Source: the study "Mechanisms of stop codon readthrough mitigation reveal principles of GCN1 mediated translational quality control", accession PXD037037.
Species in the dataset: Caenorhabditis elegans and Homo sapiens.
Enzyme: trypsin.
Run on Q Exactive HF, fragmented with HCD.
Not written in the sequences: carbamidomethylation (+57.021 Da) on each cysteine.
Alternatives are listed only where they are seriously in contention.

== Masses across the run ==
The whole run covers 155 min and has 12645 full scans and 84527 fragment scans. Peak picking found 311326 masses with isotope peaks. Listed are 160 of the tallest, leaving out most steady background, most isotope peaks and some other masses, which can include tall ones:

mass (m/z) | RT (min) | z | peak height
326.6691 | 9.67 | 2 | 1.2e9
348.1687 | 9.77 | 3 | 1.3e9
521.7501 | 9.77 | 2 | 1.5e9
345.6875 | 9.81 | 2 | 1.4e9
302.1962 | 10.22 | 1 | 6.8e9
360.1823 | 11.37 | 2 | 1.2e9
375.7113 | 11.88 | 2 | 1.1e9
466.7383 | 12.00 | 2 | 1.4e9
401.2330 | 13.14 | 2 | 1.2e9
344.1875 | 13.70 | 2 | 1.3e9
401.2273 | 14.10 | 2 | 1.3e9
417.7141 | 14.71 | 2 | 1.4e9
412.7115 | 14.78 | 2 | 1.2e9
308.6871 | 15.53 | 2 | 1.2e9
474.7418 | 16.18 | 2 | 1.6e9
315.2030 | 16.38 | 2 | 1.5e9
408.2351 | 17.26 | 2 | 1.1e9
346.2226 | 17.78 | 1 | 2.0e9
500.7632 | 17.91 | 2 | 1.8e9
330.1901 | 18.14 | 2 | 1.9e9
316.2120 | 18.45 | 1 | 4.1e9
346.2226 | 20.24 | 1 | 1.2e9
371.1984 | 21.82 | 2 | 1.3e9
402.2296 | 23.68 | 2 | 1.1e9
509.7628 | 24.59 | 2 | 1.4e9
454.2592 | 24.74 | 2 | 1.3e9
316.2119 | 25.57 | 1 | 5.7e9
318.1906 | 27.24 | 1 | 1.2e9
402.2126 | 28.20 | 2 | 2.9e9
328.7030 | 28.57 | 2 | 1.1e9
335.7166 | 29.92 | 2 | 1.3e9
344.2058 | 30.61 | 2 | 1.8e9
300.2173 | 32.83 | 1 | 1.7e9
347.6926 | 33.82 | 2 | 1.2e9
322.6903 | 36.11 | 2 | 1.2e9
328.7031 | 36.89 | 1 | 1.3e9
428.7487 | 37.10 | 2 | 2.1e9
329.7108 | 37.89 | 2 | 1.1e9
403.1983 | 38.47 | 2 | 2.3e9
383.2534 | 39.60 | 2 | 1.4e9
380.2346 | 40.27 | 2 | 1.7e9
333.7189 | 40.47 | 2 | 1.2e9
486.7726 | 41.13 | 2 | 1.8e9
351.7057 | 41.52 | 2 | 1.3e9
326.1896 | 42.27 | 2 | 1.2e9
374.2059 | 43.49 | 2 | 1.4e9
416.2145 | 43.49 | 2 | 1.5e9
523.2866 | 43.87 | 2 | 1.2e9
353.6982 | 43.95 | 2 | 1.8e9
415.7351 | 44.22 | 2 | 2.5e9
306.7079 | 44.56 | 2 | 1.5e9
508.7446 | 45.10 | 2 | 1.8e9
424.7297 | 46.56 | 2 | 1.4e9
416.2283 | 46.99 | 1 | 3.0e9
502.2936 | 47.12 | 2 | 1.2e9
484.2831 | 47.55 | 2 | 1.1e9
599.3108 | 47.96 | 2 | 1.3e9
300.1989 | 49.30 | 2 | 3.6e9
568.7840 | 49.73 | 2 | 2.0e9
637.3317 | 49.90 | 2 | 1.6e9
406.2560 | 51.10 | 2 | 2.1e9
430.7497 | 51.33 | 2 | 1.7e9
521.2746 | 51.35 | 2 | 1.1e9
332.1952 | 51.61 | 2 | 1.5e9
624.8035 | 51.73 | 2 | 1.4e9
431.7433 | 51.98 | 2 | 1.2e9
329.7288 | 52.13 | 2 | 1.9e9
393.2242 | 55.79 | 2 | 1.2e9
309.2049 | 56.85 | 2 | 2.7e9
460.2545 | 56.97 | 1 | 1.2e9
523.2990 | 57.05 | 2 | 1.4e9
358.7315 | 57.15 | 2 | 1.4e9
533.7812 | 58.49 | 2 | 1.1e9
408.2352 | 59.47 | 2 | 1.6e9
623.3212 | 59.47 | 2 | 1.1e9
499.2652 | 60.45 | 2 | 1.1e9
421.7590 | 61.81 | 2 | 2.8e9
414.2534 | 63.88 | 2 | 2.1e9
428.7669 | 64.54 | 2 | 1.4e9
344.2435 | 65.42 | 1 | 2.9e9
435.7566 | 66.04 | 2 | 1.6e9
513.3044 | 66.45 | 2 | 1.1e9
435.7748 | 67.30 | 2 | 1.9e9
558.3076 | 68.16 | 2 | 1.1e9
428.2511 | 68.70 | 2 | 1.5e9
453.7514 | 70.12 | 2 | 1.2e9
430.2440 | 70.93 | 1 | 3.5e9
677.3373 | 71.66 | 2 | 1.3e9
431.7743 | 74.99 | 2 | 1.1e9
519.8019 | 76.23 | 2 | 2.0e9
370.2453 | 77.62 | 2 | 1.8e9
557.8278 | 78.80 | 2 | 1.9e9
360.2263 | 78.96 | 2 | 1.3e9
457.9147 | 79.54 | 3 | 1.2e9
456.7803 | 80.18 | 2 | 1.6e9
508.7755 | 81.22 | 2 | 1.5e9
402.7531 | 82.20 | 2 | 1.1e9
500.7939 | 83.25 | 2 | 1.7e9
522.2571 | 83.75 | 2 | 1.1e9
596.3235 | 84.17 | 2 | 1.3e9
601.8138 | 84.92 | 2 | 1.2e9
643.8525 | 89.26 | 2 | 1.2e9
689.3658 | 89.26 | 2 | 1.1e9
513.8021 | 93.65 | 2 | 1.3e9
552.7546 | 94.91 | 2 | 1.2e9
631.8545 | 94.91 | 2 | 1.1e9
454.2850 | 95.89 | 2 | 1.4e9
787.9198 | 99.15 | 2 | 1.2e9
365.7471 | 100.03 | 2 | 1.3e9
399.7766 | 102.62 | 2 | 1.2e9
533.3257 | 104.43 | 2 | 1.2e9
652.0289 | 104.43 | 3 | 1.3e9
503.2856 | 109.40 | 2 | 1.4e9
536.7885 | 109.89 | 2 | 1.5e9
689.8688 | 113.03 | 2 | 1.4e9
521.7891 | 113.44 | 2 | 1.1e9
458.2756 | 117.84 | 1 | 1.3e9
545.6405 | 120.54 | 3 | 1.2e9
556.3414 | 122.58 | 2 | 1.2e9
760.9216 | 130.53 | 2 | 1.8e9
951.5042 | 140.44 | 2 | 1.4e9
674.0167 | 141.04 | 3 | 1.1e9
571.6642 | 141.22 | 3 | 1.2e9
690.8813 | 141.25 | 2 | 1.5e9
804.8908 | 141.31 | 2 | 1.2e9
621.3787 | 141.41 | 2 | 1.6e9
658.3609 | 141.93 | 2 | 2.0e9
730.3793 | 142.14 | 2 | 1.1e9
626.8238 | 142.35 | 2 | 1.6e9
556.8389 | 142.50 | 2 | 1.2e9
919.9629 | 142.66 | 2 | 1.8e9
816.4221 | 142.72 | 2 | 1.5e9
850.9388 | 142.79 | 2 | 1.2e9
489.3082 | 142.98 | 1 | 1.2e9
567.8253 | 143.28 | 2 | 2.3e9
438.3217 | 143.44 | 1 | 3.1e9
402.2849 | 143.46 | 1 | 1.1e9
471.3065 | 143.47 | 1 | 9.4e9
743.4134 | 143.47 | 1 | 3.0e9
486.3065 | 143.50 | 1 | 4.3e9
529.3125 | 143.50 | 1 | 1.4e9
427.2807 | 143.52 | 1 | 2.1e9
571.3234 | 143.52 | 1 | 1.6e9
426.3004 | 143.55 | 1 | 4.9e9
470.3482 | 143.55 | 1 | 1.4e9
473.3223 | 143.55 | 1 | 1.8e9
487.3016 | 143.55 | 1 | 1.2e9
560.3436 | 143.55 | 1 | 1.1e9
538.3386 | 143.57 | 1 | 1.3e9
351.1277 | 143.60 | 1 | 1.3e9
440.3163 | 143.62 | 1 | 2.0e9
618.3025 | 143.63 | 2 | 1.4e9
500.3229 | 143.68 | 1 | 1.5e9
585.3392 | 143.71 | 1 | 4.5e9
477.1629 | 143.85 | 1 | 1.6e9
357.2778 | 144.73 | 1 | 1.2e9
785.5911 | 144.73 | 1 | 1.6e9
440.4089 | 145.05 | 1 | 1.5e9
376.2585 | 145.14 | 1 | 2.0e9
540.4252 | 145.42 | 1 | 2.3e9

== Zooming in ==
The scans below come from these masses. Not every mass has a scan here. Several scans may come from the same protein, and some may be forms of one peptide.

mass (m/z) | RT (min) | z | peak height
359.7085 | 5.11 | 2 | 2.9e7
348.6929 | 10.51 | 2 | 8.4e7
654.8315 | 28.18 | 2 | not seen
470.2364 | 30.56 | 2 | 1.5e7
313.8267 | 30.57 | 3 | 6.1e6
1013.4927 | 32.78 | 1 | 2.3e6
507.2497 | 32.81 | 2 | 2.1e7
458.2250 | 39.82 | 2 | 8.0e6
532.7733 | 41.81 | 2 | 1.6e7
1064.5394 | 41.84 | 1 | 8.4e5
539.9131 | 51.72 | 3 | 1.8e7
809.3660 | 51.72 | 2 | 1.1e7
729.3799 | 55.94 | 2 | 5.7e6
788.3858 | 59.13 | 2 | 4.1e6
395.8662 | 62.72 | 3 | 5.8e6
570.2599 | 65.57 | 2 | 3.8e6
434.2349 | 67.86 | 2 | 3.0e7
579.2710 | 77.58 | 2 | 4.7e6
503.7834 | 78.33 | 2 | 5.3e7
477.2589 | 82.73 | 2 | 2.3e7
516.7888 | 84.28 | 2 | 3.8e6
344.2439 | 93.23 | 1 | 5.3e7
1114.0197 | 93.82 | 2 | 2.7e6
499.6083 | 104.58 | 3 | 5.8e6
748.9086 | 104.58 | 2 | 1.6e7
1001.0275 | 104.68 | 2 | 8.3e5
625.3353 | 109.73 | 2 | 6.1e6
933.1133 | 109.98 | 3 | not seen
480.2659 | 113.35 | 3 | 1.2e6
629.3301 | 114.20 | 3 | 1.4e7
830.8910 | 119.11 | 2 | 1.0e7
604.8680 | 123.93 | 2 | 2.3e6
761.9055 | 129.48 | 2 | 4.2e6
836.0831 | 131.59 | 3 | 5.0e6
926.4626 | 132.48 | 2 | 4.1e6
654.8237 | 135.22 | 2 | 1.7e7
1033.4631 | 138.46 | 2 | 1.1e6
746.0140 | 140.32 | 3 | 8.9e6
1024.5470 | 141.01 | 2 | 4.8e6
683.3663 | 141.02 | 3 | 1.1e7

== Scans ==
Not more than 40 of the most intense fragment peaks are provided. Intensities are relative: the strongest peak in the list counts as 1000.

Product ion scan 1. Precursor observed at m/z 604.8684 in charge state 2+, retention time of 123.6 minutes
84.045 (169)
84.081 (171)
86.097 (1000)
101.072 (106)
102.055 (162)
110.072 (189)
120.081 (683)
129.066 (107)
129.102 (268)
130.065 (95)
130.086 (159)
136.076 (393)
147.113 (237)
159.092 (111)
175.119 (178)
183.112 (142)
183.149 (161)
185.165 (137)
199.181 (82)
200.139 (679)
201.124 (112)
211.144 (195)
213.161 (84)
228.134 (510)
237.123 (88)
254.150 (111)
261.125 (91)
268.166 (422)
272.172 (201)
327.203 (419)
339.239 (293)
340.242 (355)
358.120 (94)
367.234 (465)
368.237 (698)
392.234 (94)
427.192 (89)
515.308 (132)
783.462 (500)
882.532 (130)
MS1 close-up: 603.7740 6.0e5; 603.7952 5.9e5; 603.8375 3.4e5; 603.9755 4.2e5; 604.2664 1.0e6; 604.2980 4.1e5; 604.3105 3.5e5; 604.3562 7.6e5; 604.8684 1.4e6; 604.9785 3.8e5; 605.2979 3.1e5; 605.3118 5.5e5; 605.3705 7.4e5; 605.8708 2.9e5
Candidate: NLVVPPSLLEK
Estimated probability: 90%
Identified fragments:
Imm-E-H2O: 84.045
Imm-K-NH3: 84.081
Imm-L/I: 86.097
Imm-E: 102.055
y1-H2O: 129.102
y1-NH3: 130.086
y1: 147.113
a2: 200.139
b2: 228.134
b3: 327.203
y7^2: 392.234
y7: 783.462
y8: 882.532

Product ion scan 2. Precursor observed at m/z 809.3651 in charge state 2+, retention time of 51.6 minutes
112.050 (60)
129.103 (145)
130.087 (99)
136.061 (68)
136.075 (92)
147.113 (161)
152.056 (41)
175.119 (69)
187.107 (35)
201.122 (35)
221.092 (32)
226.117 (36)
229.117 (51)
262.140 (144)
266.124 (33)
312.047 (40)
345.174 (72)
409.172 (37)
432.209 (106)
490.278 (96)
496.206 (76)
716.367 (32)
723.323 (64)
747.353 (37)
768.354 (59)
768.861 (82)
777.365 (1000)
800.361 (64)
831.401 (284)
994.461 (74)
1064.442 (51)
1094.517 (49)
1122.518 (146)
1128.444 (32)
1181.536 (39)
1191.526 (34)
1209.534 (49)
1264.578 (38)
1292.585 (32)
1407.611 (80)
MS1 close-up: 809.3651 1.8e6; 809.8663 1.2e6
Candidate: YGLRPEDYQSM[+15.9949]DK
Estimated probability: 99%
Identified fragments:
y1-H2O: 129.103
y1-NH3: 130.087
Imm-Y: 136.075
y1: 147.113
b2: 221.092
y2: 262.140
y3-CH4SO: 345.174
y3: 409.172
y4-CH4SO: 432.209
b4: 490.278
y4: 496.206
b6: 716.367
p-CH4SO^2: 777.365
p-H2O^2: 800.361
b7: 831.401
b8: 994.461
a9: 1094.517
b9: 1122.518
y9: 1128.444
b10-H2O: 1191.526
b10: 1209.534
b11-CH4SO: 1292.585
b12-CH4SO: 1407.611

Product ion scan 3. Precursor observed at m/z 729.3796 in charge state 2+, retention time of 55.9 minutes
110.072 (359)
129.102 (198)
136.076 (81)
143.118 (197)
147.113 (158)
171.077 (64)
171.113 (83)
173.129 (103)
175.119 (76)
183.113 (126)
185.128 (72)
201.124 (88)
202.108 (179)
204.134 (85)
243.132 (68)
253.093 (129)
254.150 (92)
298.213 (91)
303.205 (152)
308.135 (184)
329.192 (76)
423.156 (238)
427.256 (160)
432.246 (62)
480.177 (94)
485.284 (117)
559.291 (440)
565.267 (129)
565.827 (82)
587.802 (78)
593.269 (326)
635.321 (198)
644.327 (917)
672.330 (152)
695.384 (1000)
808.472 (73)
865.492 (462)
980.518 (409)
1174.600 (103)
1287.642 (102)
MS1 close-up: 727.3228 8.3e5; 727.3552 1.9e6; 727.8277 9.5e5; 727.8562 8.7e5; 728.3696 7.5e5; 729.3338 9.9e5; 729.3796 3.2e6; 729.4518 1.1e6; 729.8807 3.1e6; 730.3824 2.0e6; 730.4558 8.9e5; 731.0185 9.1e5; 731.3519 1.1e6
Candidate: GLP[+15.9949]GHDGLP[+15.9949]GPVGPR
Estimated probability: 70%
Identified fragments:
Imm-H: 110.072
a2: 143.118
P[+15.9949]G internal: 171.077
b2: 171.113
y1: 175.119
HD internal: 253.093
GPV internal: 254.150
P[+15.9949]GH internal: 308.135
y3: 329.192
y11^2: 559.291
y12^2: 587.802
b6: 593.269
y13-H2O^2: 635.321
y13^2: 644.327
y7: 695.384
y8: 808.472
y9: 865.492
y10: 980.518
y12: 1174.600
y13: 1287.642

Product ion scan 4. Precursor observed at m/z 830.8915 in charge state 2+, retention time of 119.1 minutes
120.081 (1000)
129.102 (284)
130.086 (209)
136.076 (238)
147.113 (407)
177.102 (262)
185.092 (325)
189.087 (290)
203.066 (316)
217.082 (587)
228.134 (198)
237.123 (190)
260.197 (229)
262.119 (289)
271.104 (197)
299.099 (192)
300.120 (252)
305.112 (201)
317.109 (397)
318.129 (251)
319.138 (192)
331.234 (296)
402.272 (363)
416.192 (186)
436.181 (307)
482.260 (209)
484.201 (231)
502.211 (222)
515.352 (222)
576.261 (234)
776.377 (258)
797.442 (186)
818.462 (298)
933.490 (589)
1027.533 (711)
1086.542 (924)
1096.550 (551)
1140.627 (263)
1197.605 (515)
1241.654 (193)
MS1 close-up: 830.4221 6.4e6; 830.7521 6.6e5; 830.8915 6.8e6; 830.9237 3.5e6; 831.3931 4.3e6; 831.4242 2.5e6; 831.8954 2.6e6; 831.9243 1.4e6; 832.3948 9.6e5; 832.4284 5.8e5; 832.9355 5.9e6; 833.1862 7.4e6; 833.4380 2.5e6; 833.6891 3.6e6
Candidate: SDGGFTYDTSDLAALK
Estimated probability: 99%
Identified fragments:
Imm-F: 120.081
y1-H2O: 129.102
y1-NH3: 130.086
Imm-Y: 136.076
y1: 147.113
TS internal: 189.087
b2: 203.066
DT internal: 217.082
y2: 260.197
GGF internal: 262.119
b4-H2O: 299.099
b4: 317.109
y3: 331.234
y4: 402.272
y5: 515.352
y8: 818.462
y9: 933.490
y10: 1096.550
y11: 1197.605

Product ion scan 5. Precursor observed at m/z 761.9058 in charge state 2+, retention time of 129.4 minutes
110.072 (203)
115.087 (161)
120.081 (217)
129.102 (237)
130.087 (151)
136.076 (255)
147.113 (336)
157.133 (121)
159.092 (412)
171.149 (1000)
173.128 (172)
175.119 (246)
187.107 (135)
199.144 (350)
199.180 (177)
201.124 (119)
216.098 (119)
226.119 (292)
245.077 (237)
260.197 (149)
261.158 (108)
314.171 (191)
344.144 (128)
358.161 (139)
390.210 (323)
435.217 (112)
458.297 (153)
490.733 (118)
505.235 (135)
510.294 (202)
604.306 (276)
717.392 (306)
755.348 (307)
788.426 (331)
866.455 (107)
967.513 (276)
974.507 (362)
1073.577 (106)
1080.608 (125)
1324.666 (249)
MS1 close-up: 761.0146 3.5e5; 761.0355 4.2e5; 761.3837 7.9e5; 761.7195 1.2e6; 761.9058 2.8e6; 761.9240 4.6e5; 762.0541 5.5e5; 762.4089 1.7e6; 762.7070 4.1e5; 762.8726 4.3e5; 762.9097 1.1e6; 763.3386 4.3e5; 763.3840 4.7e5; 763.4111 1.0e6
Candidate: VVDELTNELSYIK
Estimated probability: 99%
Identified fragments:
y1-H2O: 129.102
y1-NH3: 130.087
Imm-Y: 136.076
y1: 147.113
a2: 171.149
b2: 199.144
y2: 260.197
b3: 314.171
VDE internal: 344.144
DEL internal: 358.161
y4: 510.294
y7: 866.455
y8: 967.513
y9: 1080.608
y11: 1324.666

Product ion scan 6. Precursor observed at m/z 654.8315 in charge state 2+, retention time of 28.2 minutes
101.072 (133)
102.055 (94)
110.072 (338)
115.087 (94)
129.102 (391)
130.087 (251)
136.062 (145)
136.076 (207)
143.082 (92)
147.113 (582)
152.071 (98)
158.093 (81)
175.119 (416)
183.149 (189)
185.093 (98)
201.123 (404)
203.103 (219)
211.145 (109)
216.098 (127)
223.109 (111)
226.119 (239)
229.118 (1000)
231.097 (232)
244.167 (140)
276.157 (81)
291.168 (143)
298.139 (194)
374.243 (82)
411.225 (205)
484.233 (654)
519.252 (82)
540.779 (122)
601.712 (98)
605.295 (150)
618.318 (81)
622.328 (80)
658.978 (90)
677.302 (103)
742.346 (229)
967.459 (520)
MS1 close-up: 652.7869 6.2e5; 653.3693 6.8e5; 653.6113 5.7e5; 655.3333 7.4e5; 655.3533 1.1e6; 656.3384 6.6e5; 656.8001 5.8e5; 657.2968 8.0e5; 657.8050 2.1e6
Candidate: VEIPQHAQDGSK
Estimated probability: 99%
Identified fragments:
Imm-Q: 101.072
Imm-E: 102.055
Imm-H: 110.072
y1-H2O: 129.102
y1-NH3: 130.087
y1: 147.113
IP-CO internal: 183.149
a2: 201.123
IP internal: 211.145
PQ internal: 226.119
b2: 229.118
y3: 291.168
y9^2: 484.233
y10^2: 540.779
y6: 605.295
PQHAQD internal: 677.302
y7: 742.346
y9: 967.459

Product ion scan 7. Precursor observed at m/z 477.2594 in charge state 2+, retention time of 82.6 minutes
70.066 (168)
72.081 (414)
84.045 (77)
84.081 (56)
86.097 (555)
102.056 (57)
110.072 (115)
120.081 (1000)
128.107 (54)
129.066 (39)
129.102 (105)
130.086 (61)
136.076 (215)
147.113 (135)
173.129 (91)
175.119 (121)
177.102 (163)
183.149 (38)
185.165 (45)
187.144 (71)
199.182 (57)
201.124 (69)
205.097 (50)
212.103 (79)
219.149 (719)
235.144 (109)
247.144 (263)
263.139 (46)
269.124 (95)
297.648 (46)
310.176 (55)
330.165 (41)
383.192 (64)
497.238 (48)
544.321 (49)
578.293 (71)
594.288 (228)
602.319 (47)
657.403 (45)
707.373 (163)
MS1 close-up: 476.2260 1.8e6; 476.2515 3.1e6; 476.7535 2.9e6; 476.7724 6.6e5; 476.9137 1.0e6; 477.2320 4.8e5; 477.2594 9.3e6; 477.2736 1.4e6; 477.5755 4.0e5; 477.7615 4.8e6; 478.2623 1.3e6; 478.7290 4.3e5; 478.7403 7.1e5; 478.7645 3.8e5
Candidate: unidentified

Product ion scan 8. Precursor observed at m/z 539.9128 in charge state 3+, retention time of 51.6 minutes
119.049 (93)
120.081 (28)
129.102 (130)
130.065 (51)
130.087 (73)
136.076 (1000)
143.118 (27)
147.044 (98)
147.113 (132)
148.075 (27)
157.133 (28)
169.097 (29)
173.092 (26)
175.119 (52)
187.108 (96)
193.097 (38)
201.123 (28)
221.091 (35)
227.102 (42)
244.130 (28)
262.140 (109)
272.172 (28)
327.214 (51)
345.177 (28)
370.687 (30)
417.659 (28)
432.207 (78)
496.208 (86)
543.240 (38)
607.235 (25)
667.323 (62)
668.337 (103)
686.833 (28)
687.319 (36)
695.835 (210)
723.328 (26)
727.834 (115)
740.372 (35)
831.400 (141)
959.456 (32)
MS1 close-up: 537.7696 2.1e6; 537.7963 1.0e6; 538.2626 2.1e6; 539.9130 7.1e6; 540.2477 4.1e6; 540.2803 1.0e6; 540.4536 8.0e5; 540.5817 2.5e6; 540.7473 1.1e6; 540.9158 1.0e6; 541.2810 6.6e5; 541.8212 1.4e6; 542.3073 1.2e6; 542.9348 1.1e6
The same neutral mass as scan 2, in a different charge state and at about the same time. Shared peaks include scan 2's b2, b7, y1, y2 and y4.
Candidate: YGLRPEDYQSM[+15.9949]DK
Estimated probability: 99%
Identified fragments:
y1-H2O: 129.102
y1-NH3: 130.087
Imm-Y: 136.076
y1: 147.113
a2: 193.097
b2: 221.091
PE internal: 227.102
y2-H2O: 244.130
y2: 262.140
GLR internal: 327.214
y3-CH4SO: 345.177
y4-CH4SO: 432.207
y4: 496.208
y5-NH3: 607.235
y12-CH4SO^2: 695.835
y6-CH4SO: 723.328
y12^2: 727.834
b7: 831.400

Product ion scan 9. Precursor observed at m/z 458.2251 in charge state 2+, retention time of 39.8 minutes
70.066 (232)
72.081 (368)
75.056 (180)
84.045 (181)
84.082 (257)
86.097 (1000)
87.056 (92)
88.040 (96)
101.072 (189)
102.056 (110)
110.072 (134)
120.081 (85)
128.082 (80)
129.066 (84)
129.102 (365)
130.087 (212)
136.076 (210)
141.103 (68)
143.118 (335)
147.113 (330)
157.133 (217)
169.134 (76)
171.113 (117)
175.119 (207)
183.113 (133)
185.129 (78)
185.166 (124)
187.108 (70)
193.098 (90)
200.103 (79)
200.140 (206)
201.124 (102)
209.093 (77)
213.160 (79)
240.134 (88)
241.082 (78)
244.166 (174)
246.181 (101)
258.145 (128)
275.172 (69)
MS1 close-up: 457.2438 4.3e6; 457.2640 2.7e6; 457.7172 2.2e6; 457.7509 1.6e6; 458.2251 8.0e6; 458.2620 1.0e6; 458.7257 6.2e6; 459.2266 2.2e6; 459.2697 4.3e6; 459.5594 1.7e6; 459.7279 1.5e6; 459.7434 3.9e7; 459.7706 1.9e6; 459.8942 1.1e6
Candidate: unidentified

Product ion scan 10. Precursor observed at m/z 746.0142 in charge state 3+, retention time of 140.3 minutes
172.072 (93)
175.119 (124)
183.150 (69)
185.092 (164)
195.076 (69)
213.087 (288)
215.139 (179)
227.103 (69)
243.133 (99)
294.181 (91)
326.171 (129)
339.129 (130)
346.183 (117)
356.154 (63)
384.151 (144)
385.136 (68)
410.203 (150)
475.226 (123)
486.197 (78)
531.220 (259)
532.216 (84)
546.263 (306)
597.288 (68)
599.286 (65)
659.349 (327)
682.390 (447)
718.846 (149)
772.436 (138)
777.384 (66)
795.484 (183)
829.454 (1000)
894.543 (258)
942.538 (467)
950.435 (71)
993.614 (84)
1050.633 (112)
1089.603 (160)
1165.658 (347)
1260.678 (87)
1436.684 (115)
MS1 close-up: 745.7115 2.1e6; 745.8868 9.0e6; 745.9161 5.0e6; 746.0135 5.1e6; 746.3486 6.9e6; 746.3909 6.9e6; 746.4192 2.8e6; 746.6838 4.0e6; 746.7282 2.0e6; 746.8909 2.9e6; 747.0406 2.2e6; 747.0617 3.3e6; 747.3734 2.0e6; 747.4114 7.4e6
Candidate: LENNDDVPELFHENFEFK
Estimated probability: 60%
Identified fragments:
a2: 215.139
b2: 243.133
y2: 294.181
y9-NH3^2: 597.288
y11^2: 718.846
y7: 950.435
y11: 1436.684
Probable second peptide in the scan: ETGNFLGLLAENGR, 2+, precursor 745.89. Ions: y1 175.119, y3 346.183, y4 475.226, y5 546.263, y6 659.349, y7 772.436, y8 829.454, y9 942.538, y10 1089.603

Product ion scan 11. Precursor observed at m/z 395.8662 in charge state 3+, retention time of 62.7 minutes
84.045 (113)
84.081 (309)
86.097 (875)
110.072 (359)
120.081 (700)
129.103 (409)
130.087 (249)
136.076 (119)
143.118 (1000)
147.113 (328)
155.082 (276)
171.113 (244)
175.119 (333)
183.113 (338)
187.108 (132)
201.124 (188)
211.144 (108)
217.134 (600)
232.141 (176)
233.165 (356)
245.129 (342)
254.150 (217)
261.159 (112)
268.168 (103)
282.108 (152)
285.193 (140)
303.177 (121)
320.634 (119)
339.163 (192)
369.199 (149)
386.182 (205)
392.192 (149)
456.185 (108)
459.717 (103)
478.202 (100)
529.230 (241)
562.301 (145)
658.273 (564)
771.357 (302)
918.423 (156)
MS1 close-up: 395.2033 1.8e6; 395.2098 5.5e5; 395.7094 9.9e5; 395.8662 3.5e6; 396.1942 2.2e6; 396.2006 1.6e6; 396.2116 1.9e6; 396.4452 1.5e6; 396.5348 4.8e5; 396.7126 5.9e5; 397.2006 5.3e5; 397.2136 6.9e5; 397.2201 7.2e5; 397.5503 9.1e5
Candidate: AVPFIECHGR
Estimated probability: 99%
Identified fragments:
Imm-E-H2O: 84.045
Imm-L/I: 86.097
Imm-H: 110.072
Imm-F: 120.081
a2: 143.118
b2: 171.113
y1: 175.119
PF-CO internal: 217.134
y2: 232.141
FI-CO internal: 233.165
PF internal: 245.129
FI internal: 261.159
b3: 268.168
y5-H2O^2: 320.634
y8^3: 339.163
y3: 369.199
y6^2: 386.182
y7^2: 459.717
y4: 529.230
y5: 658.273
y6: 771.357
y7: 918.423

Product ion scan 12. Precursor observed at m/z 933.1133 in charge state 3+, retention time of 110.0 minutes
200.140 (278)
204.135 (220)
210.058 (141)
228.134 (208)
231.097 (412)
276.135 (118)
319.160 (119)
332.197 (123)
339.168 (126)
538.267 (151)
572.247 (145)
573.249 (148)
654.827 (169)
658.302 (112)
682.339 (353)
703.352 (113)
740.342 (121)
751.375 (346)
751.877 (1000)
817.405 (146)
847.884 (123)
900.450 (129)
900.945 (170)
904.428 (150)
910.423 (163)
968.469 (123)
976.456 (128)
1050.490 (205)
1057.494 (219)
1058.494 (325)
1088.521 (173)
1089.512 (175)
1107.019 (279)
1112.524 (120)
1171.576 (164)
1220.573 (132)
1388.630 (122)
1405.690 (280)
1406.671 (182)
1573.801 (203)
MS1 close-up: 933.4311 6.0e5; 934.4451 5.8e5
Candidate: EVQNLNYQLTDDQRQYEAALNDR via the M+1 peak
Estimated probability: 90%
Identified fragments:
b3-H2O: 339.168
y11^2: 682.339
y14^2: 847.884
y15^2: 904.428
y16^2: 968.469
y18^2: 1107.019
y20^2: 1220.573

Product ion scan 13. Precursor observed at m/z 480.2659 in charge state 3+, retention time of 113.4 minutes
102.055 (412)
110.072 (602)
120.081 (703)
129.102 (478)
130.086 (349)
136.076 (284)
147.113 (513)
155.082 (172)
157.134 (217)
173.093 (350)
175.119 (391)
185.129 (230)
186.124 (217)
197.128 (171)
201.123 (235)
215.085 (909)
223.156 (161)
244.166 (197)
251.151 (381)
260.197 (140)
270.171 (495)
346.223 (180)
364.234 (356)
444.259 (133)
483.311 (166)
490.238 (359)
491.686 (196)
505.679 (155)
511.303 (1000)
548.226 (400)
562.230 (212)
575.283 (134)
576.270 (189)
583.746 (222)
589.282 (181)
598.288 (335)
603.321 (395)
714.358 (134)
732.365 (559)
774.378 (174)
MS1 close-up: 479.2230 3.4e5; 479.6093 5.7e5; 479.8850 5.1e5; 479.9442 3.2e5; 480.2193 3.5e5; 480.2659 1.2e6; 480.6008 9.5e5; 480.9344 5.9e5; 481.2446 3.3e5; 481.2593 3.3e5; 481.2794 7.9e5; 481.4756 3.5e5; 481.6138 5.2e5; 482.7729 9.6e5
Candidate: HLLFPVELNNSR
Estimated probability: 99%
Identified fragments:
Imm-E: 102.055
Imm-H: 110.072
Imm-F: 120.081
y1: 175.119
a2: 223.156
b2: 251.151
b3-H2O: 346.223
b3: 364.234
a4: 483.311
y4: 490.238
b4: 511.303
y5: 603.321
y6-H2O: 714.358
y6: 732.365

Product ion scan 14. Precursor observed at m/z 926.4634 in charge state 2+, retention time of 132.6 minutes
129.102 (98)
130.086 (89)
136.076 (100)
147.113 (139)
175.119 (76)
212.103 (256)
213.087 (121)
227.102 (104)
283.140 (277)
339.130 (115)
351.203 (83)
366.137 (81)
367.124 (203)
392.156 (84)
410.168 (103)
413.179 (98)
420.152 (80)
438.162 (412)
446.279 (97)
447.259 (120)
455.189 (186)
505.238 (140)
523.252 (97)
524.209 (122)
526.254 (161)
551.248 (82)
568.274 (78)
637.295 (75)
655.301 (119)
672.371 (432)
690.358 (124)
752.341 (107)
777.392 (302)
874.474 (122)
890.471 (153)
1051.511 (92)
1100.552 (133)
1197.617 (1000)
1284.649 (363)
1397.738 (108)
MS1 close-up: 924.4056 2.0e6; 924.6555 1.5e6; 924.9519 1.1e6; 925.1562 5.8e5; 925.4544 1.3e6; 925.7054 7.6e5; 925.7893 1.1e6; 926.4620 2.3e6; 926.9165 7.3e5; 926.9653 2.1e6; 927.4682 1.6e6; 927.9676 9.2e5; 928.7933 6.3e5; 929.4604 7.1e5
Candidate: unassigned

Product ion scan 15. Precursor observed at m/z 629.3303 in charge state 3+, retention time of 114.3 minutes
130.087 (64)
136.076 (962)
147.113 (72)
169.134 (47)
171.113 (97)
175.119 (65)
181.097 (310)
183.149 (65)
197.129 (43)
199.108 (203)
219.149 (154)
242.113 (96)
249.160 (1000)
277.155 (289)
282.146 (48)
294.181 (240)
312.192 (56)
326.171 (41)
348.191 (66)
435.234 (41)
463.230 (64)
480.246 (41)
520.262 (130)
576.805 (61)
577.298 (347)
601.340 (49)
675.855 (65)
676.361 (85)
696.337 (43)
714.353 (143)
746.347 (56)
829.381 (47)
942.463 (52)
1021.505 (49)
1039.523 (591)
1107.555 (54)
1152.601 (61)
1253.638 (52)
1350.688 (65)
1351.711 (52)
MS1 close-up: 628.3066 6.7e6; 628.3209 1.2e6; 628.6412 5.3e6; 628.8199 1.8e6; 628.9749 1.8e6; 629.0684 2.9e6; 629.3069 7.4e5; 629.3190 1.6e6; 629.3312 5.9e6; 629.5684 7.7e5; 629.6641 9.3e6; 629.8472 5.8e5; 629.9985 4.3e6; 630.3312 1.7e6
Candidate: YIASTPTLPLDHPGEFK
Estimated probability: 99%
Identified fragments:
y1-NH3: 130.087
Imm-Y: 136.076
y1: 147.113
TP-CO internal: 171.113
TP-H2O internal: 181.097
TP internal: 199.108
a2: 249.160
b2: 277.155
y2: 294.181
PTL internal: 312.192
PLD internal: 326.171
b3: 348.191
y8-NH3^2: 463.230
y4: 480.246
y9^2: 520.262
y10^2: 576.805
y5: 577.298
y12^2: 675.855
y12^2 isotope: 676.361
y6-H2O: 696.337
y6: 714.353
y7: 829.381
y8: 942.463
y9-H2O: 1021.505
y9: 1039.523
y10: 1152.601
y11: 1253.638
y12: 1350.688

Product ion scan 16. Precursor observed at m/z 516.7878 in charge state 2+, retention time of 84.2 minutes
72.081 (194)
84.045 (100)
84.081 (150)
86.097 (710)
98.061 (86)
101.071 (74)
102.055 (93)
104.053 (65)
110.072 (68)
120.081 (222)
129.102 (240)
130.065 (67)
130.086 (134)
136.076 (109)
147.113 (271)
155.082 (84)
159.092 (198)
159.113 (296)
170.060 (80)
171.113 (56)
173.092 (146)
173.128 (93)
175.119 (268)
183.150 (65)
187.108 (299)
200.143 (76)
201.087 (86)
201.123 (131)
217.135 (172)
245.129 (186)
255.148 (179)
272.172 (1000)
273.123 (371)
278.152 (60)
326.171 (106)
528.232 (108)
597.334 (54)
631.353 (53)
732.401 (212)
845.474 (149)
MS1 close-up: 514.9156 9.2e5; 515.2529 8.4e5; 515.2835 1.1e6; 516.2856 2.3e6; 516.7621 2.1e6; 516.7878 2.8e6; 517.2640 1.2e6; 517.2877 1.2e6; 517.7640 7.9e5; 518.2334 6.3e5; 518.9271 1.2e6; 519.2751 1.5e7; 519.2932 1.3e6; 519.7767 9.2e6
Candidate: SVAGFANIPR via the M+1 peak
Estimated probability: 30%
Identified fragments:
Imm-V: 72.081
Imm-L/I: 86.097
Imm-F: 120.081
a2: 159.113
VA internal: 171.113
y1: 175.119
b2: 187.108
y2-NH3: 255.148
y2: 272.172
y8: 845.474

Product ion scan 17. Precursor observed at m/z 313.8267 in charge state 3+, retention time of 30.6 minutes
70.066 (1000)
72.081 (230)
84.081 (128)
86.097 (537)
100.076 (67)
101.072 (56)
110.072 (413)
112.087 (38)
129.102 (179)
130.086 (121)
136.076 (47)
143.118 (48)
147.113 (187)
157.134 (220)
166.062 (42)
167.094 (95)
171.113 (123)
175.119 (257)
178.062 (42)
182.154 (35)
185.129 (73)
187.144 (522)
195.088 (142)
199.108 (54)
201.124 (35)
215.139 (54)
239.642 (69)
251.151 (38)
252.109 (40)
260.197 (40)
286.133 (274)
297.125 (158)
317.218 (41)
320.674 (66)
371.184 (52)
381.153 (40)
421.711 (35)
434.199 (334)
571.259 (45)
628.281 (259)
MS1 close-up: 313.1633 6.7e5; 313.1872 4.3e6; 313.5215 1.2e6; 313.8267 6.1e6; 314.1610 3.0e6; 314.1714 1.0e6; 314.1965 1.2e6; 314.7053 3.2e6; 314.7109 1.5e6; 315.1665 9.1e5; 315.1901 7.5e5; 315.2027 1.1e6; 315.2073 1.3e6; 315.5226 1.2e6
Candidate: PTIGHGSDR
Estimated probability: 99%
Identified fragments:
Imm-P: 70.066
Imm-L/I: 86.097
Imm-H: 110.072
Imm-R-NH3: 112.087
GH-CO internal: 167.094
a2: 171.113
y1: 175.119
TI-CO internal: 187.144
GH internal: 195.088
b2: 199.108
TI internal: 215.139
GHG internal: 252.109
y5^2: 286.133
y7^2: 371.184
y8^2: 421.711
y4: 434.199
y5: 571.259
y6: 628.281

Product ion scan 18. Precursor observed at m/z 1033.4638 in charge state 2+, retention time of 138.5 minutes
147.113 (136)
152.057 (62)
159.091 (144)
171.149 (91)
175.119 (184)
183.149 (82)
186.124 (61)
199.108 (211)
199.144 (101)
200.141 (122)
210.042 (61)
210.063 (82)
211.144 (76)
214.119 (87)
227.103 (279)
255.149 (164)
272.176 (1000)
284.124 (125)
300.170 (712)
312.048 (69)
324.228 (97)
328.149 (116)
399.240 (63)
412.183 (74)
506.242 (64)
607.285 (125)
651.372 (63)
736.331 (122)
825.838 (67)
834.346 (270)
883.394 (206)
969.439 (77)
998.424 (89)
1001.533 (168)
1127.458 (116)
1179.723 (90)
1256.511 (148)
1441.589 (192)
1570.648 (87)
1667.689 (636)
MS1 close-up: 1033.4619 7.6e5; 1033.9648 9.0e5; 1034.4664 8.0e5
Candidate: WIVPEGQEEDFETAMER
Estimated probability: 99%
Identified fragments:
Imm-W: 159.091
y1: 175.119
PE-CO internal: 199.108
PE internal: 227.103
a2: 272.176
PEG internal: 284.124
b2: 300.170
b3: 399.240
PEGQ internal: 412.183
y4: 506.242
y5: 607.285
y6: 736.331
y14-NH3^2: 825.838
y14^2: 834.346
y7: 883.394
y8: 998.424
y9: 1127.458
y10: 1256.511
y12: 1441.589
y13: 1570.648
y14: 1667.689

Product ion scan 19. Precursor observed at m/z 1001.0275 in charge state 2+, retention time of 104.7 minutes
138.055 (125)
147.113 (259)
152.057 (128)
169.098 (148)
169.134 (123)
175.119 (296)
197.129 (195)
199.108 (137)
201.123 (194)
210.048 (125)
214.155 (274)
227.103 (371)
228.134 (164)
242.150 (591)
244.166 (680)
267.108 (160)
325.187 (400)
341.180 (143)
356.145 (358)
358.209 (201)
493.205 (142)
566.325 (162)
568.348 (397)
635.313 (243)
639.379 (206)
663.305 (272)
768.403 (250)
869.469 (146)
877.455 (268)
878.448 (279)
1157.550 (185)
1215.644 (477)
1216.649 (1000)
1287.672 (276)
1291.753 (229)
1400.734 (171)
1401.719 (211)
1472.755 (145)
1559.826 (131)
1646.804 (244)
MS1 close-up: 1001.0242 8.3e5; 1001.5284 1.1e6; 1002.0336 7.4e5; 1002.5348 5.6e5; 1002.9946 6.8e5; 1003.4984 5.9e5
Candidate: QIISSANAPGAIGPYSQ[+0.9840]AVR
Estimated probability: 45%
Close rivals: QIISSAN[+0.9840]APGAIGPYSQAVR - 25%
Identified fragments for the first candidate:
y1: 175.119
a2: 214.155
b2: 242.150
b8-NH3: 768.403
y8: 878.448
y12: 1216.649
y13: 1287.672
y14: 1401.719
y15: 1472.755
y17: 1646.804

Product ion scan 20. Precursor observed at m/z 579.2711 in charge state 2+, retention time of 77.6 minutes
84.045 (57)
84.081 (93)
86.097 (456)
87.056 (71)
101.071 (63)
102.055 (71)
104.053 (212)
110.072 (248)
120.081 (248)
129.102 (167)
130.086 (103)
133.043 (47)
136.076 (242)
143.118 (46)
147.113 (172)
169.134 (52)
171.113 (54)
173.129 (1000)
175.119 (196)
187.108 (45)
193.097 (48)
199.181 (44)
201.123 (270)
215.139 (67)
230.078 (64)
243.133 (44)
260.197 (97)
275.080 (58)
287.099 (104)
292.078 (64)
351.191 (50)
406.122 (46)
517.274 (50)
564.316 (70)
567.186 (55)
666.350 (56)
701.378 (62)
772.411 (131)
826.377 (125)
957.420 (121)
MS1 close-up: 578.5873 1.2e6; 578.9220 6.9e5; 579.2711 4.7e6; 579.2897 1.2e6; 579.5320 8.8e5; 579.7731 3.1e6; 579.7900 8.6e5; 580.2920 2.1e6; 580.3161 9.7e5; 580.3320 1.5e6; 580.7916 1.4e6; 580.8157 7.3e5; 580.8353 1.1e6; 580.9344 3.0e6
Candidate: SLMCNYELK
Estimated probability: 99%
Identified fragments:
Imm-E-H2O: 84.045
Imm-K-NH3: 84.081
Imm-L/I: 86.097
Imm-N: 87.056
Imm-E: 102.055
Imm-M: 104.053
y1-H2O: 129.102
y1-NH3: 130.086
Imm-C(cam): 133.043
Imm-Y: 136.076
y1: 147.113
a2: 173.129
b2: 201.123
EL-CO internal: 215.139
EL internal: 243.133
y2: 260.197
CN internal: 275.080
MC internal: 292.078
MCN internal: 406.122
CNYE internal: 567.186
y5: 666.350
y6: 826.377
y7: 957.420

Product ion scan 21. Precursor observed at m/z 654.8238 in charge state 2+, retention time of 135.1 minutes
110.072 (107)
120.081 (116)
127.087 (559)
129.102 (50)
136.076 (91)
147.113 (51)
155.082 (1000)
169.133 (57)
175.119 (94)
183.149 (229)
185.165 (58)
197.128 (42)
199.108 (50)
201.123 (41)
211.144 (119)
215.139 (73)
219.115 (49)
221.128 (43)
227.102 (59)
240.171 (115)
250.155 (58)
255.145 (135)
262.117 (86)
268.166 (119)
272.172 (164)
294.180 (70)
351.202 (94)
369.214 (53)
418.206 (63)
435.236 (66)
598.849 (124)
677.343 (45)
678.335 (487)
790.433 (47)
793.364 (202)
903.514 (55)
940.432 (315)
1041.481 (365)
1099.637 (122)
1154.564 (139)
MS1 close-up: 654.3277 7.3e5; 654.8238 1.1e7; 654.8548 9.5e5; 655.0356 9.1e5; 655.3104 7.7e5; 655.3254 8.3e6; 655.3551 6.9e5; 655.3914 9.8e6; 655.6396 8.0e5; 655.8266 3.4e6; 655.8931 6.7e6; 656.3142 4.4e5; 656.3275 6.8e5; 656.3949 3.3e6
Candidate: GPLTFDGWYPR
Estimated probability: 99%
Identified fragments:
Imm-F: 120.081
a2: 127.087
Imm-Y: 136.076
b2: 155.082
y1: 175.119
LT-H2O internal: 197.128
LT internal: 215.139
a3: 240.171
b3-H2O: 250.155
y2-NH3: 255.145
b3: 268.166
y2: 272.172
b4-H2O: 351.202
b4: 369.214
y3-NH3: 418.206
y3: 435.236
y5: 678.335
y6: 793.364
y7: 940.432
y8: 1041.481
y9: 1154.564
Probable second peptide in the scan: LPPVLLGTLGSDK, 2+, precursor 655.39. Ions: y1 147.113, b2 211.144, y7 677.343, y8 790.433, y9 903.514, y11 1099.637

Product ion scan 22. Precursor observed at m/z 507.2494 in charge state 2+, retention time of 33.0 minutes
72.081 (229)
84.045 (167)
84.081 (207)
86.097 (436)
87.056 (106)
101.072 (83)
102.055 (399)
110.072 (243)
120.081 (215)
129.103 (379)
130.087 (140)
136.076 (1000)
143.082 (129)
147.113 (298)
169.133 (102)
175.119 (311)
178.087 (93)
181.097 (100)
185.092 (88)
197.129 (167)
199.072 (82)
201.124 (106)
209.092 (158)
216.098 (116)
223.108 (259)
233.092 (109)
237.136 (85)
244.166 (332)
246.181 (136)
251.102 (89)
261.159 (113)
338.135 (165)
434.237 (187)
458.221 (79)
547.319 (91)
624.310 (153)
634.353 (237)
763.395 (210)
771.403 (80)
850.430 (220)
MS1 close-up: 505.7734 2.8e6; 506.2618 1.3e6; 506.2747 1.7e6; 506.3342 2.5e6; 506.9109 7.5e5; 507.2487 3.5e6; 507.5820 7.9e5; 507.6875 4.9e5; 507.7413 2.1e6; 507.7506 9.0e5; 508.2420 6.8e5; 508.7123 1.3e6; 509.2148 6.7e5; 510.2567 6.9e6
Candidate: YSESLSTAR
Estimated probability: 99%
Identified fragments:
Imm-E-H2O: 84.045
Imm-L/I: 86.097
Imm-E: 102.055
Imm-Y: 136.076
y1: 175.119
a2: 223.108
b2-H2O: 233.092
b2: 251.102
y4: 434.237
y5: 547.319
y6: 634.353
y7: 763.395
y8: 850.430

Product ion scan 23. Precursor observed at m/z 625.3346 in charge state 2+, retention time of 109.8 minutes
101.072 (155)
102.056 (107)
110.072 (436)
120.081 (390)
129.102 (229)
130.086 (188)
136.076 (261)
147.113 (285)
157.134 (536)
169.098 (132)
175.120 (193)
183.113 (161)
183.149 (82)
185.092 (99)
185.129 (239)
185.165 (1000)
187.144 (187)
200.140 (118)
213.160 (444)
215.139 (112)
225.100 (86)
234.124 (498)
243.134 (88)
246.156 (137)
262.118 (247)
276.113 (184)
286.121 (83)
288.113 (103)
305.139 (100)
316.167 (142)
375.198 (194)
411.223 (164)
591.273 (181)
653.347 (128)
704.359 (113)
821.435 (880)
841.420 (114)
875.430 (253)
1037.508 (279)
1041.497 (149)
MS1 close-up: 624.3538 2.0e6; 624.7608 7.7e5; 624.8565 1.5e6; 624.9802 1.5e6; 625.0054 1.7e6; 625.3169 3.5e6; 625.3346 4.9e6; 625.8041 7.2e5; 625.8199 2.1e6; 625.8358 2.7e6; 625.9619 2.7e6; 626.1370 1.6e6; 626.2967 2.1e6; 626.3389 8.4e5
Candidate: LVTDPAFMVTR
Estimated probability: 98%
Identified fragments:
Imm-F: 120.081
y1: 175.120
a2: 185.165
b2: 213.160
PAF internal: 316.167
y7^2: 411.223
y5: 653.347
y7: 821.435
b8: 875.430
y9: 1037.508

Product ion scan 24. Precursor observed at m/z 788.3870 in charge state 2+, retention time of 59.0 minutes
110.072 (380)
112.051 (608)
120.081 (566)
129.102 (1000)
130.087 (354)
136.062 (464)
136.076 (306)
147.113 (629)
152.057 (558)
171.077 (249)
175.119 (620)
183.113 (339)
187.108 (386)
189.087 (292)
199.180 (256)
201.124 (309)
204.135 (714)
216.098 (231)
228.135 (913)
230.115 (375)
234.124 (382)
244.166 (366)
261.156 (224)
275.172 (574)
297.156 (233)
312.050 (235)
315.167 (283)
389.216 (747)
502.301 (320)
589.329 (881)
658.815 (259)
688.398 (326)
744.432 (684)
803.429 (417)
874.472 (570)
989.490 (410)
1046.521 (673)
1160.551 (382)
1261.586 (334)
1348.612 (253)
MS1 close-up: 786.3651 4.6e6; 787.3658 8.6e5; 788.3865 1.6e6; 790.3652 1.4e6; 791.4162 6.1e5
Candidate: AGVSTNGDADVSLNAGK
Estimated probability: 99%
Identified fragments:
y1-H2O: 129.102
y1-NH3: 130.087
y1: 147.113
ST-H2O internal: 171.077
SL-H2O internal: 183.113
y2-NH3: 187.108
ST internal: 189.087
SL internal: 201.124
y2: 204.135
TN internal: 216.098
b3: 228.135
y3: 275.172
b4-H2O: 297.156
b4: 315.167
y4: 389.216
y5: 502.301
y6: 589.329
y7: 688.398
y8: 803.429
y9: 874.472
y10: 989.490
y11: 1046.521
y12: 1160.551
y13: 1261.586

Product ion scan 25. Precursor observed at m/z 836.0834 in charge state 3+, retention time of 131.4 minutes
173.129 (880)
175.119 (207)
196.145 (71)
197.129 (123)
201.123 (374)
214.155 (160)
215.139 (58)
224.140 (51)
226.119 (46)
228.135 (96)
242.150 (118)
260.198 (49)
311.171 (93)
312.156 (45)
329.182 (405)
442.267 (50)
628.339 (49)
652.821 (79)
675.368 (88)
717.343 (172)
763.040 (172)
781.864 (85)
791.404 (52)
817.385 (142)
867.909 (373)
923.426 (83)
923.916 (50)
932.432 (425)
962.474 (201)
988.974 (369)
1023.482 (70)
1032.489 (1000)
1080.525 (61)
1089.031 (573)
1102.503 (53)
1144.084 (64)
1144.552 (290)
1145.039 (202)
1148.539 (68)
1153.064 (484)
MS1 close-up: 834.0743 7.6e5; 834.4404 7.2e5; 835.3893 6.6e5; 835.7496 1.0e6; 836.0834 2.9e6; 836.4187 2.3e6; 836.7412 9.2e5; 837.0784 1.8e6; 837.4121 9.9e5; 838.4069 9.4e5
Candidate: unknown

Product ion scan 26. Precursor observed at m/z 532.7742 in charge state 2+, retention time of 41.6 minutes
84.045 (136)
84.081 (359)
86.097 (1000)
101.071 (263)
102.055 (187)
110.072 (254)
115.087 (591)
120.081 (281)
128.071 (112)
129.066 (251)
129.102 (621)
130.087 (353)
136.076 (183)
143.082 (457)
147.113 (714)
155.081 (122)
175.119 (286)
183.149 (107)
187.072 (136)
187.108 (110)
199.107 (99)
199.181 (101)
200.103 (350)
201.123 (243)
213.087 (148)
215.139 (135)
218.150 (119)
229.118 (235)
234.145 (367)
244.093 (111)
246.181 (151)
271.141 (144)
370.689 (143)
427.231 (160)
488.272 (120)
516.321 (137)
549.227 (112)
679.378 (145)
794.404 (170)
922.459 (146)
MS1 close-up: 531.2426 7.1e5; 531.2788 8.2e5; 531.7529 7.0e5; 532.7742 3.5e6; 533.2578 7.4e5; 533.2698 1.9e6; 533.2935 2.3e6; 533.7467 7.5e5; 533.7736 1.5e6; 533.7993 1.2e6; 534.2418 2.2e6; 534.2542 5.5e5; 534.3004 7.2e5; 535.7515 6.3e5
Candidate: AAGADYGNVVK
Estimated probability: 99%
Identified fragments:
Imm-K-NH3: 84.081
a2: 115.087
y1-H2O: 129.102
y1-NH3: 130.087
Imm-Y: 136.076
b2: 143.082
y1: 147.113
b3: 200.103
GAD internal: 244.093
y2: 246.181
b4: 271.141
b6: 549.227
y6: 679.378
y7: 794.404
y9: 922.459

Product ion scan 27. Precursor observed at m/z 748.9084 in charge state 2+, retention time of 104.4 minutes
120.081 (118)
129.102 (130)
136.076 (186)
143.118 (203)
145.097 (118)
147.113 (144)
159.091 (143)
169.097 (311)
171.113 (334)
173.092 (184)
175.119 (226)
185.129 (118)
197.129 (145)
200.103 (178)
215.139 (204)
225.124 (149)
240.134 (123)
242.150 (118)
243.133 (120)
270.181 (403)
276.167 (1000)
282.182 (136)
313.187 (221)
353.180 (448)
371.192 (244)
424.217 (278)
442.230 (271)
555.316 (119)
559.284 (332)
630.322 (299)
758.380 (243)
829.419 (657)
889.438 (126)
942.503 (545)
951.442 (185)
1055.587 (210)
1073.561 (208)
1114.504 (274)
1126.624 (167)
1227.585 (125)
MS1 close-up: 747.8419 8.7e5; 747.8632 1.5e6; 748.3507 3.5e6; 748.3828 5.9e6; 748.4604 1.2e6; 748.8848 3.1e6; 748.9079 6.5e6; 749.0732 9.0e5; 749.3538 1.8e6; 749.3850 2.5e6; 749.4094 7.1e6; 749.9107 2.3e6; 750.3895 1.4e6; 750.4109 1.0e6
Candidate: ELQALLAQAPADTR
Estimated probability: 99%
Identified fragments:
AP internal: 169.097
y1: 175.119
AL internal: 185.129
QA internal: 200.103
a2: 215.139
b2-H2O: 225.124
APA internal: 240.134
LQ internal: 242.150
b2: 243.133
y2: 276.167
LQA internal: 313.187
b3-H2O: 353.180
b3: 371.192
b4-H2O: 424.217
b4: 442.230
b5: 555.316
y5: 559.284
y6: 630.322
y7: 758.380
y8: 829.419
y9: 942.503
y10: 1055.587
y11: 1126.624

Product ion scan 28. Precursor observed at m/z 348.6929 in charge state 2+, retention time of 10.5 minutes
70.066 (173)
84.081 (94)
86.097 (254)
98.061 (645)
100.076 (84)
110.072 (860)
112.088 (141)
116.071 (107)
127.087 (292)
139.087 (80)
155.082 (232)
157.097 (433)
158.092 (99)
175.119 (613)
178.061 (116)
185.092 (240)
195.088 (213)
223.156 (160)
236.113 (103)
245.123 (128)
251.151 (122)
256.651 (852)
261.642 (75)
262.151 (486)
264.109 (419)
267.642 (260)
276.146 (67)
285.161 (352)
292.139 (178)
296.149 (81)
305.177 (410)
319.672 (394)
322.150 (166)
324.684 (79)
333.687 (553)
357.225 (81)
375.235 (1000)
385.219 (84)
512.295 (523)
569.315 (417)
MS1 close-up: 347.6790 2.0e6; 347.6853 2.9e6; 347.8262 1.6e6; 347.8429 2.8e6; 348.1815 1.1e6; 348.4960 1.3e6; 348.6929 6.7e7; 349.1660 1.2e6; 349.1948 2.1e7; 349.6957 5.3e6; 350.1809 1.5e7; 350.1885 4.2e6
Candidate: none found

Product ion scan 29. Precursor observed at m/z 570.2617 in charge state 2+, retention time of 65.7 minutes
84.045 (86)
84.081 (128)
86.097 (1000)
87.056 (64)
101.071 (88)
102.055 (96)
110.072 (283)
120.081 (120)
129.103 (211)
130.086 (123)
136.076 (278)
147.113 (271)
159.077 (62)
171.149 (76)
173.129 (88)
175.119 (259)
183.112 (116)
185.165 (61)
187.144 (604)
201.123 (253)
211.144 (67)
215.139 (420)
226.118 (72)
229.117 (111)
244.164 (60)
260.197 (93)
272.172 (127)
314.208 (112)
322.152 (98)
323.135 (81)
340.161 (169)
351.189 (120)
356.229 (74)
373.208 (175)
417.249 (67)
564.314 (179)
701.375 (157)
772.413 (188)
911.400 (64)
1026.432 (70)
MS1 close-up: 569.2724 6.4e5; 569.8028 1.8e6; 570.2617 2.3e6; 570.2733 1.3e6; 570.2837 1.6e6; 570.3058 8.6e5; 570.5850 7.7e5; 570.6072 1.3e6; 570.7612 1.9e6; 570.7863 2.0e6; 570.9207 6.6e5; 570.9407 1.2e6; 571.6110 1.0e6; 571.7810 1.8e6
Candidate: LDDYEDELK
Estimated probability: 98%
Identified fragments:
Imm-E-H2O: 84.045
Imm-K-NH3: 84.081
Imm-L/I: 86.097
Imm-E: 102.055
y1-H2O: 129.103
y1-NH3: 130.086
Imm-Y: 136.076
y1: 147.113
a2: 201.123
b2: 229.117
y2: 260.197
y7: 911.400
y8: 1026.432

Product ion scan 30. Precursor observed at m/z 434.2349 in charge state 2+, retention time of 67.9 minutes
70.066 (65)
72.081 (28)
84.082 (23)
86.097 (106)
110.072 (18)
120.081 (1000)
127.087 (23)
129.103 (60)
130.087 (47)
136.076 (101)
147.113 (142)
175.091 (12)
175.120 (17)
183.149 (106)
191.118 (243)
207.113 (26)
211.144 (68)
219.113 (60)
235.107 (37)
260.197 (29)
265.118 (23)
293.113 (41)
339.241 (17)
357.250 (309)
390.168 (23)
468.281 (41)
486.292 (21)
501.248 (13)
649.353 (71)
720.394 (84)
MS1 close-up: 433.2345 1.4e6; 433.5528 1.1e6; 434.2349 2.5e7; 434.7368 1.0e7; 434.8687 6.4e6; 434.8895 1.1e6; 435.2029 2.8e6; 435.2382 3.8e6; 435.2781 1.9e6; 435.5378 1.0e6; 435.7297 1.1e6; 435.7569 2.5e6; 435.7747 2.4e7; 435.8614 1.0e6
Candidate: FAYEPIK
Estimated probability: 99%
Identified fragments:
Imm-P: 70.066
Imm-K-NH3: 84.082
Imm-L/I: 86.097
Imm-F: 120.081
y1-H2O: 129.103
y1-NH3: 130.087
Imm-Y: 136.076
y1: 147.113
PI-CO internal: 183.149
a2: 191.118
AY-CO internal: 207.113
PI internal: 211.144
b2: 219.113
AY internal: 235.107
y2: 260.197
YE-CO internal: 265.118
YE internal: 293.113
y3-H2O: 339.241
y3: 357.250
YEP internal: 390.168
y4-H2O: 468.281
y4: 486.292
y5: 649.353
y6: 720.394

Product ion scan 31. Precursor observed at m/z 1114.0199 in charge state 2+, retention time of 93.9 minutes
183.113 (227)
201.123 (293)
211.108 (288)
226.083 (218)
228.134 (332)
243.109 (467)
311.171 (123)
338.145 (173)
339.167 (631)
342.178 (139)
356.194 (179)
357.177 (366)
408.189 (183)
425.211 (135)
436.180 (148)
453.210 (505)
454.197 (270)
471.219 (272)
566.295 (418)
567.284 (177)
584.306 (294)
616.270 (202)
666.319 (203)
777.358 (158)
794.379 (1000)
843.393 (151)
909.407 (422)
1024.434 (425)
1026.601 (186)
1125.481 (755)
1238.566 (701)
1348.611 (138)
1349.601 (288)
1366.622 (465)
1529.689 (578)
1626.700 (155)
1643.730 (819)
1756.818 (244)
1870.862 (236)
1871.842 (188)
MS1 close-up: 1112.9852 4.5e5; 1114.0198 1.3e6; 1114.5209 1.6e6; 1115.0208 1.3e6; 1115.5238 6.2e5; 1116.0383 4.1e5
Candidate: EVQNLNYQLTDDQRQYEA
Estimated probability: 99%
Identified fragments:
a2: 201.123
b2-H2O: 211.108
VQ internal: 228.134
QN internal: 243.109
b3-H2O: 339.167
VQN internal: 342.178
QNL internal: 356.194
b3: 357.177
b4-H2O: 453.210
b4-NH3: 454.197
b4: 471.219
b5-H2O: 566.295
b5: 584.306
y5: 666.319
y6-NH3: 777.358
y6: 794.379
b7-H2O: 843.393
y7: 909.407
y8: 1024.434
y9: 1125.481
y10: 1238.566
y11-H2O: 1348.611
y11-NH3: 1349.601
y11: 1366.622
y12: 1529.689
y13-NH3: 1626.700
y13: 1643.730
y14: 1756.818
y15: 1870.862

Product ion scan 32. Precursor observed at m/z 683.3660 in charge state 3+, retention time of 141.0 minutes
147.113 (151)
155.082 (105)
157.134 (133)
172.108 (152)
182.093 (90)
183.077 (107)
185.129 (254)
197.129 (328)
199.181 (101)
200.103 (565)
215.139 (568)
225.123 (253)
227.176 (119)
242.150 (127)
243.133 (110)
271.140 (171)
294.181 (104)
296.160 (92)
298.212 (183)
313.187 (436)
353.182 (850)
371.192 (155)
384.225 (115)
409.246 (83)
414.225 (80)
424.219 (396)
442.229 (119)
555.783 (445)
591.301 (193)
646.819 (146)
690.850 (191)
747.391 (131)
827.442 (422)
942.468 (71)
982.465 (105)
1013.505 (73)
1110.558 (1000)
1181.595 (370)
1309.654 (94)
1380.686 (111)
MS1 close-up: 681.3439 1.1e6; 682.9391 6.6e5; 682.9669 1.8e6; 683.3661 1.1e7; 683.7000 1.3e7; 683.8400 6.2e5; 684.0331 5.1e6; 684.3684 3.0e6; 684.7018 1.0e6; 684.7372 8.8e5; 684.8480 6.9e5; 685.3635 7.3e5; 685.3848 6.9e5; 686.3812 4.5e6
Relative to scan 27, this peptide measures about 551.27 Da heavier. The peaks in common include scan 27's b2, b3 and b4. Shifted by that mass: that scan's y2 to 827.442 (y6 here), y5 to 1110.558 (y9 here), y6 to 1181.595 (y10 here), y7 to 1309.654 (y11 here), y8 to 1380.686 (y12 here).
Candidate: ELQALLAQAPADTREFFK
Estimated probability: 99%
Identified fragments:
y1: 147.113
AL-CO internal: 157.134
QA-CO internal: 172.108
AL internal: 185.129
LL-CO internal: 199.181
QA internal: 200.103
a2: 215.139
b2-H2O: 225.123
LL internal: 227.176
LQ internal: 242.150
b2: 243.133
AQA internal: 271.140
y2: 294.181
ALL internal: 298.212
LQA internal: 313.187
b3-H2O: 353.182
b3: 371.192
LAQA internal: 384.225
y6^2: 414.225
b4-H2O: 424.219
b4: 442.229
y9^2: 555.783
y10^2: 591.301
y11-NH3^2: 646.819
y12^2: 690.850
y13^2: 747.391
y6: 827.442
y7: 942.468
y8: 1013.505
y9: 1110.558
y10: 1181.595
y11: 1309.654
y12: 1380.686

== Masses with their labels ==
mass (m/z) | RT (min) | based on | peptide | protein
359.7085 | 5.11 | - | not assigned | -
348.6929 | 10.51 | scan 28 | not assigned | -
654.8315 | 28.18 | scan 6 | VEIPQHAQDGSK | try-16
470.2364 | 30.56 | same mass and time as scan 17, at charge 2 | PTIGHGSDR | rpl-32
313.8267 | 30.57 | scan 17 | PTIGHGSDR | rpl-32
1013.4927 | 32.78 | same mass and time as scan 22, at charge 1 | YSESLSTAR | ifb-1
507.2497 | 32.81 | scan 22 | YSESLSTAR | ifb-1
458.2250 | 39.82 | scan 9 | not assigned | -
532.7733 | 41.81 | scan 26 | AAGADYGNVVK | C23G10.2
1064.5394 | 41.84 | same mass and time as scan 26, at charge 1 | AAGADYGNVVK | C23G10.2
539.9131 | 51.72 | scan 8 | YGLRPEDYQSM[+15.9949]DK | ndub-8
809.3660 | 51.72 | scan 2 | YGLRPEDYQSM[+15.9949]DK | ndub-8
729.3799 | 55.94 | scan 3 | GLP[+15.9949]GHDGLP[+15.9949]GPVGPR (uncertain) | emb-9, if the peptide is right
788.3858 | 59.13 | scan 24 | AGVSTNGDADVSLNAGK | gop-3
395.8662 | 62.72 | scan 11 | AVPFIECHGR | emb-9
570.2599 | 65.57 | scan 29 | LDDYEDELK | ain-2
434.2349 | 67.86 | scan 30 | FAYEPIK | uba-5
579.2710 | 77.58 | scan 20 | SLMCNYELK | mrpl-46
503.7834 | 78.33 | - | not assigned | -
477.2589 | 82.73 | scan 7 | not assigned | -
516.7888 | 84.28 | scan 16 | SVAGFANIPR via the M+1 peak (only a guess) | C16C10.8, if the peptide is right
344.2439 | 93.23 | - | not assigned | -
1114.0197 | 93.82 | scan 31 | EVQNLNYQLTDDQRQYEA | ifb-1
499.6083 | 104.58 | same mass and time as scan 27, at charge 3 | ELQALLAQAPADTR | ifb-1
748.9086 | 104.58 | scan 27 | ELQALLAQAPADTR | ifb-1
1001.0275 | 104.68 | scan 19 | QIISSANAPGAIGPYSQ[+0.9840]AVR (only a guess) | C23G10.2, if the peptide is right
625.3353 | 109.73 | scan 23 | LVTDPAFMVTR | C48B6.2
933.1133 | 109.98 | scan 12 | EVQNLNYQLTDDQRQYEAALNDR via the M+1 peak | ifb-1
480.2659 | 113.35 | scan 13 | HLLFPVELNNSR | try-16
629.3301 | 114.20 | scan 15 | YIASTPTLPLDHPGEFK | rars-1
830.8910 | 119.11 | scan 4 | SDGGFTYDTSDLAALK | rars-1
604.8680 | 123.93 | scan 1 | NLVVPPSLLEK | try-16
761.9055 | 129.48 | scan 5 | VVDELTNELSYIK | pfd-3
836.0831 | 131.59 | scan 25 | not assigned | -
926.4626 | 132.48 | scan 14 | not assigned | -
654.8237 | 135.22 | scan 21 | GPLTFDGWYPR | ndub-8
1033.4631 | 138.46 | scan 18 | WIVPEGQEEDFETAMER | ain-2
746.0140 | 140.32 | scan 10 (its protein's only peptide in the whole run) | LENNDDVPELFHENFEFK (uncertain) | NTF2-like domain-containing protein (A2V8C8), if the peptide is right (rests on one peptide)
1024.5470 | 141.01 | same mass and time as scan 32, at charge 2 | ELQALLAQAPADTREFFK | ifb-1
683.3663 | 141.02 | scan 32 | ELQALLAQAPADTREFFK | ifb-1

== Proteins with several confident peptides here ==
- Scans 1, 6 and 13: 3 peptides of TRYpsin-like protease (try-16, O62231). These scans cover residues 107-129 and 355-366 of its 643 residues.
- Scans 2, 8 and 21: 2 peptides of NADH dehydrogenase [ubiquinone] 1 beta subcomplex subunit 8, mitochondrial (ndub-8, Q9XWJ5). These scans cover residues 42-52 and 73-85 of its 215 residues.
- Scans 4 and 15: 2 peptides of Probable arginine--tRNA ligase, cytoplasmic (rars-1, Q19825). These scans cover residues 432-447 and 612-628 of its 713 residues.
- Scans 12, 22, 27, 31 and 32: 5 peptides of Intermediate filament protein ifb-1 (ifb-1, Q19289). These scans cover residues 131-139, 267-284 and 365-387 of its 589 residues.
- Scans 18 and 29: 2 peptides of ALG-1 (ain-2, H2KY58). These scans cover residues 338-354 and 610-618 of its 748 residues.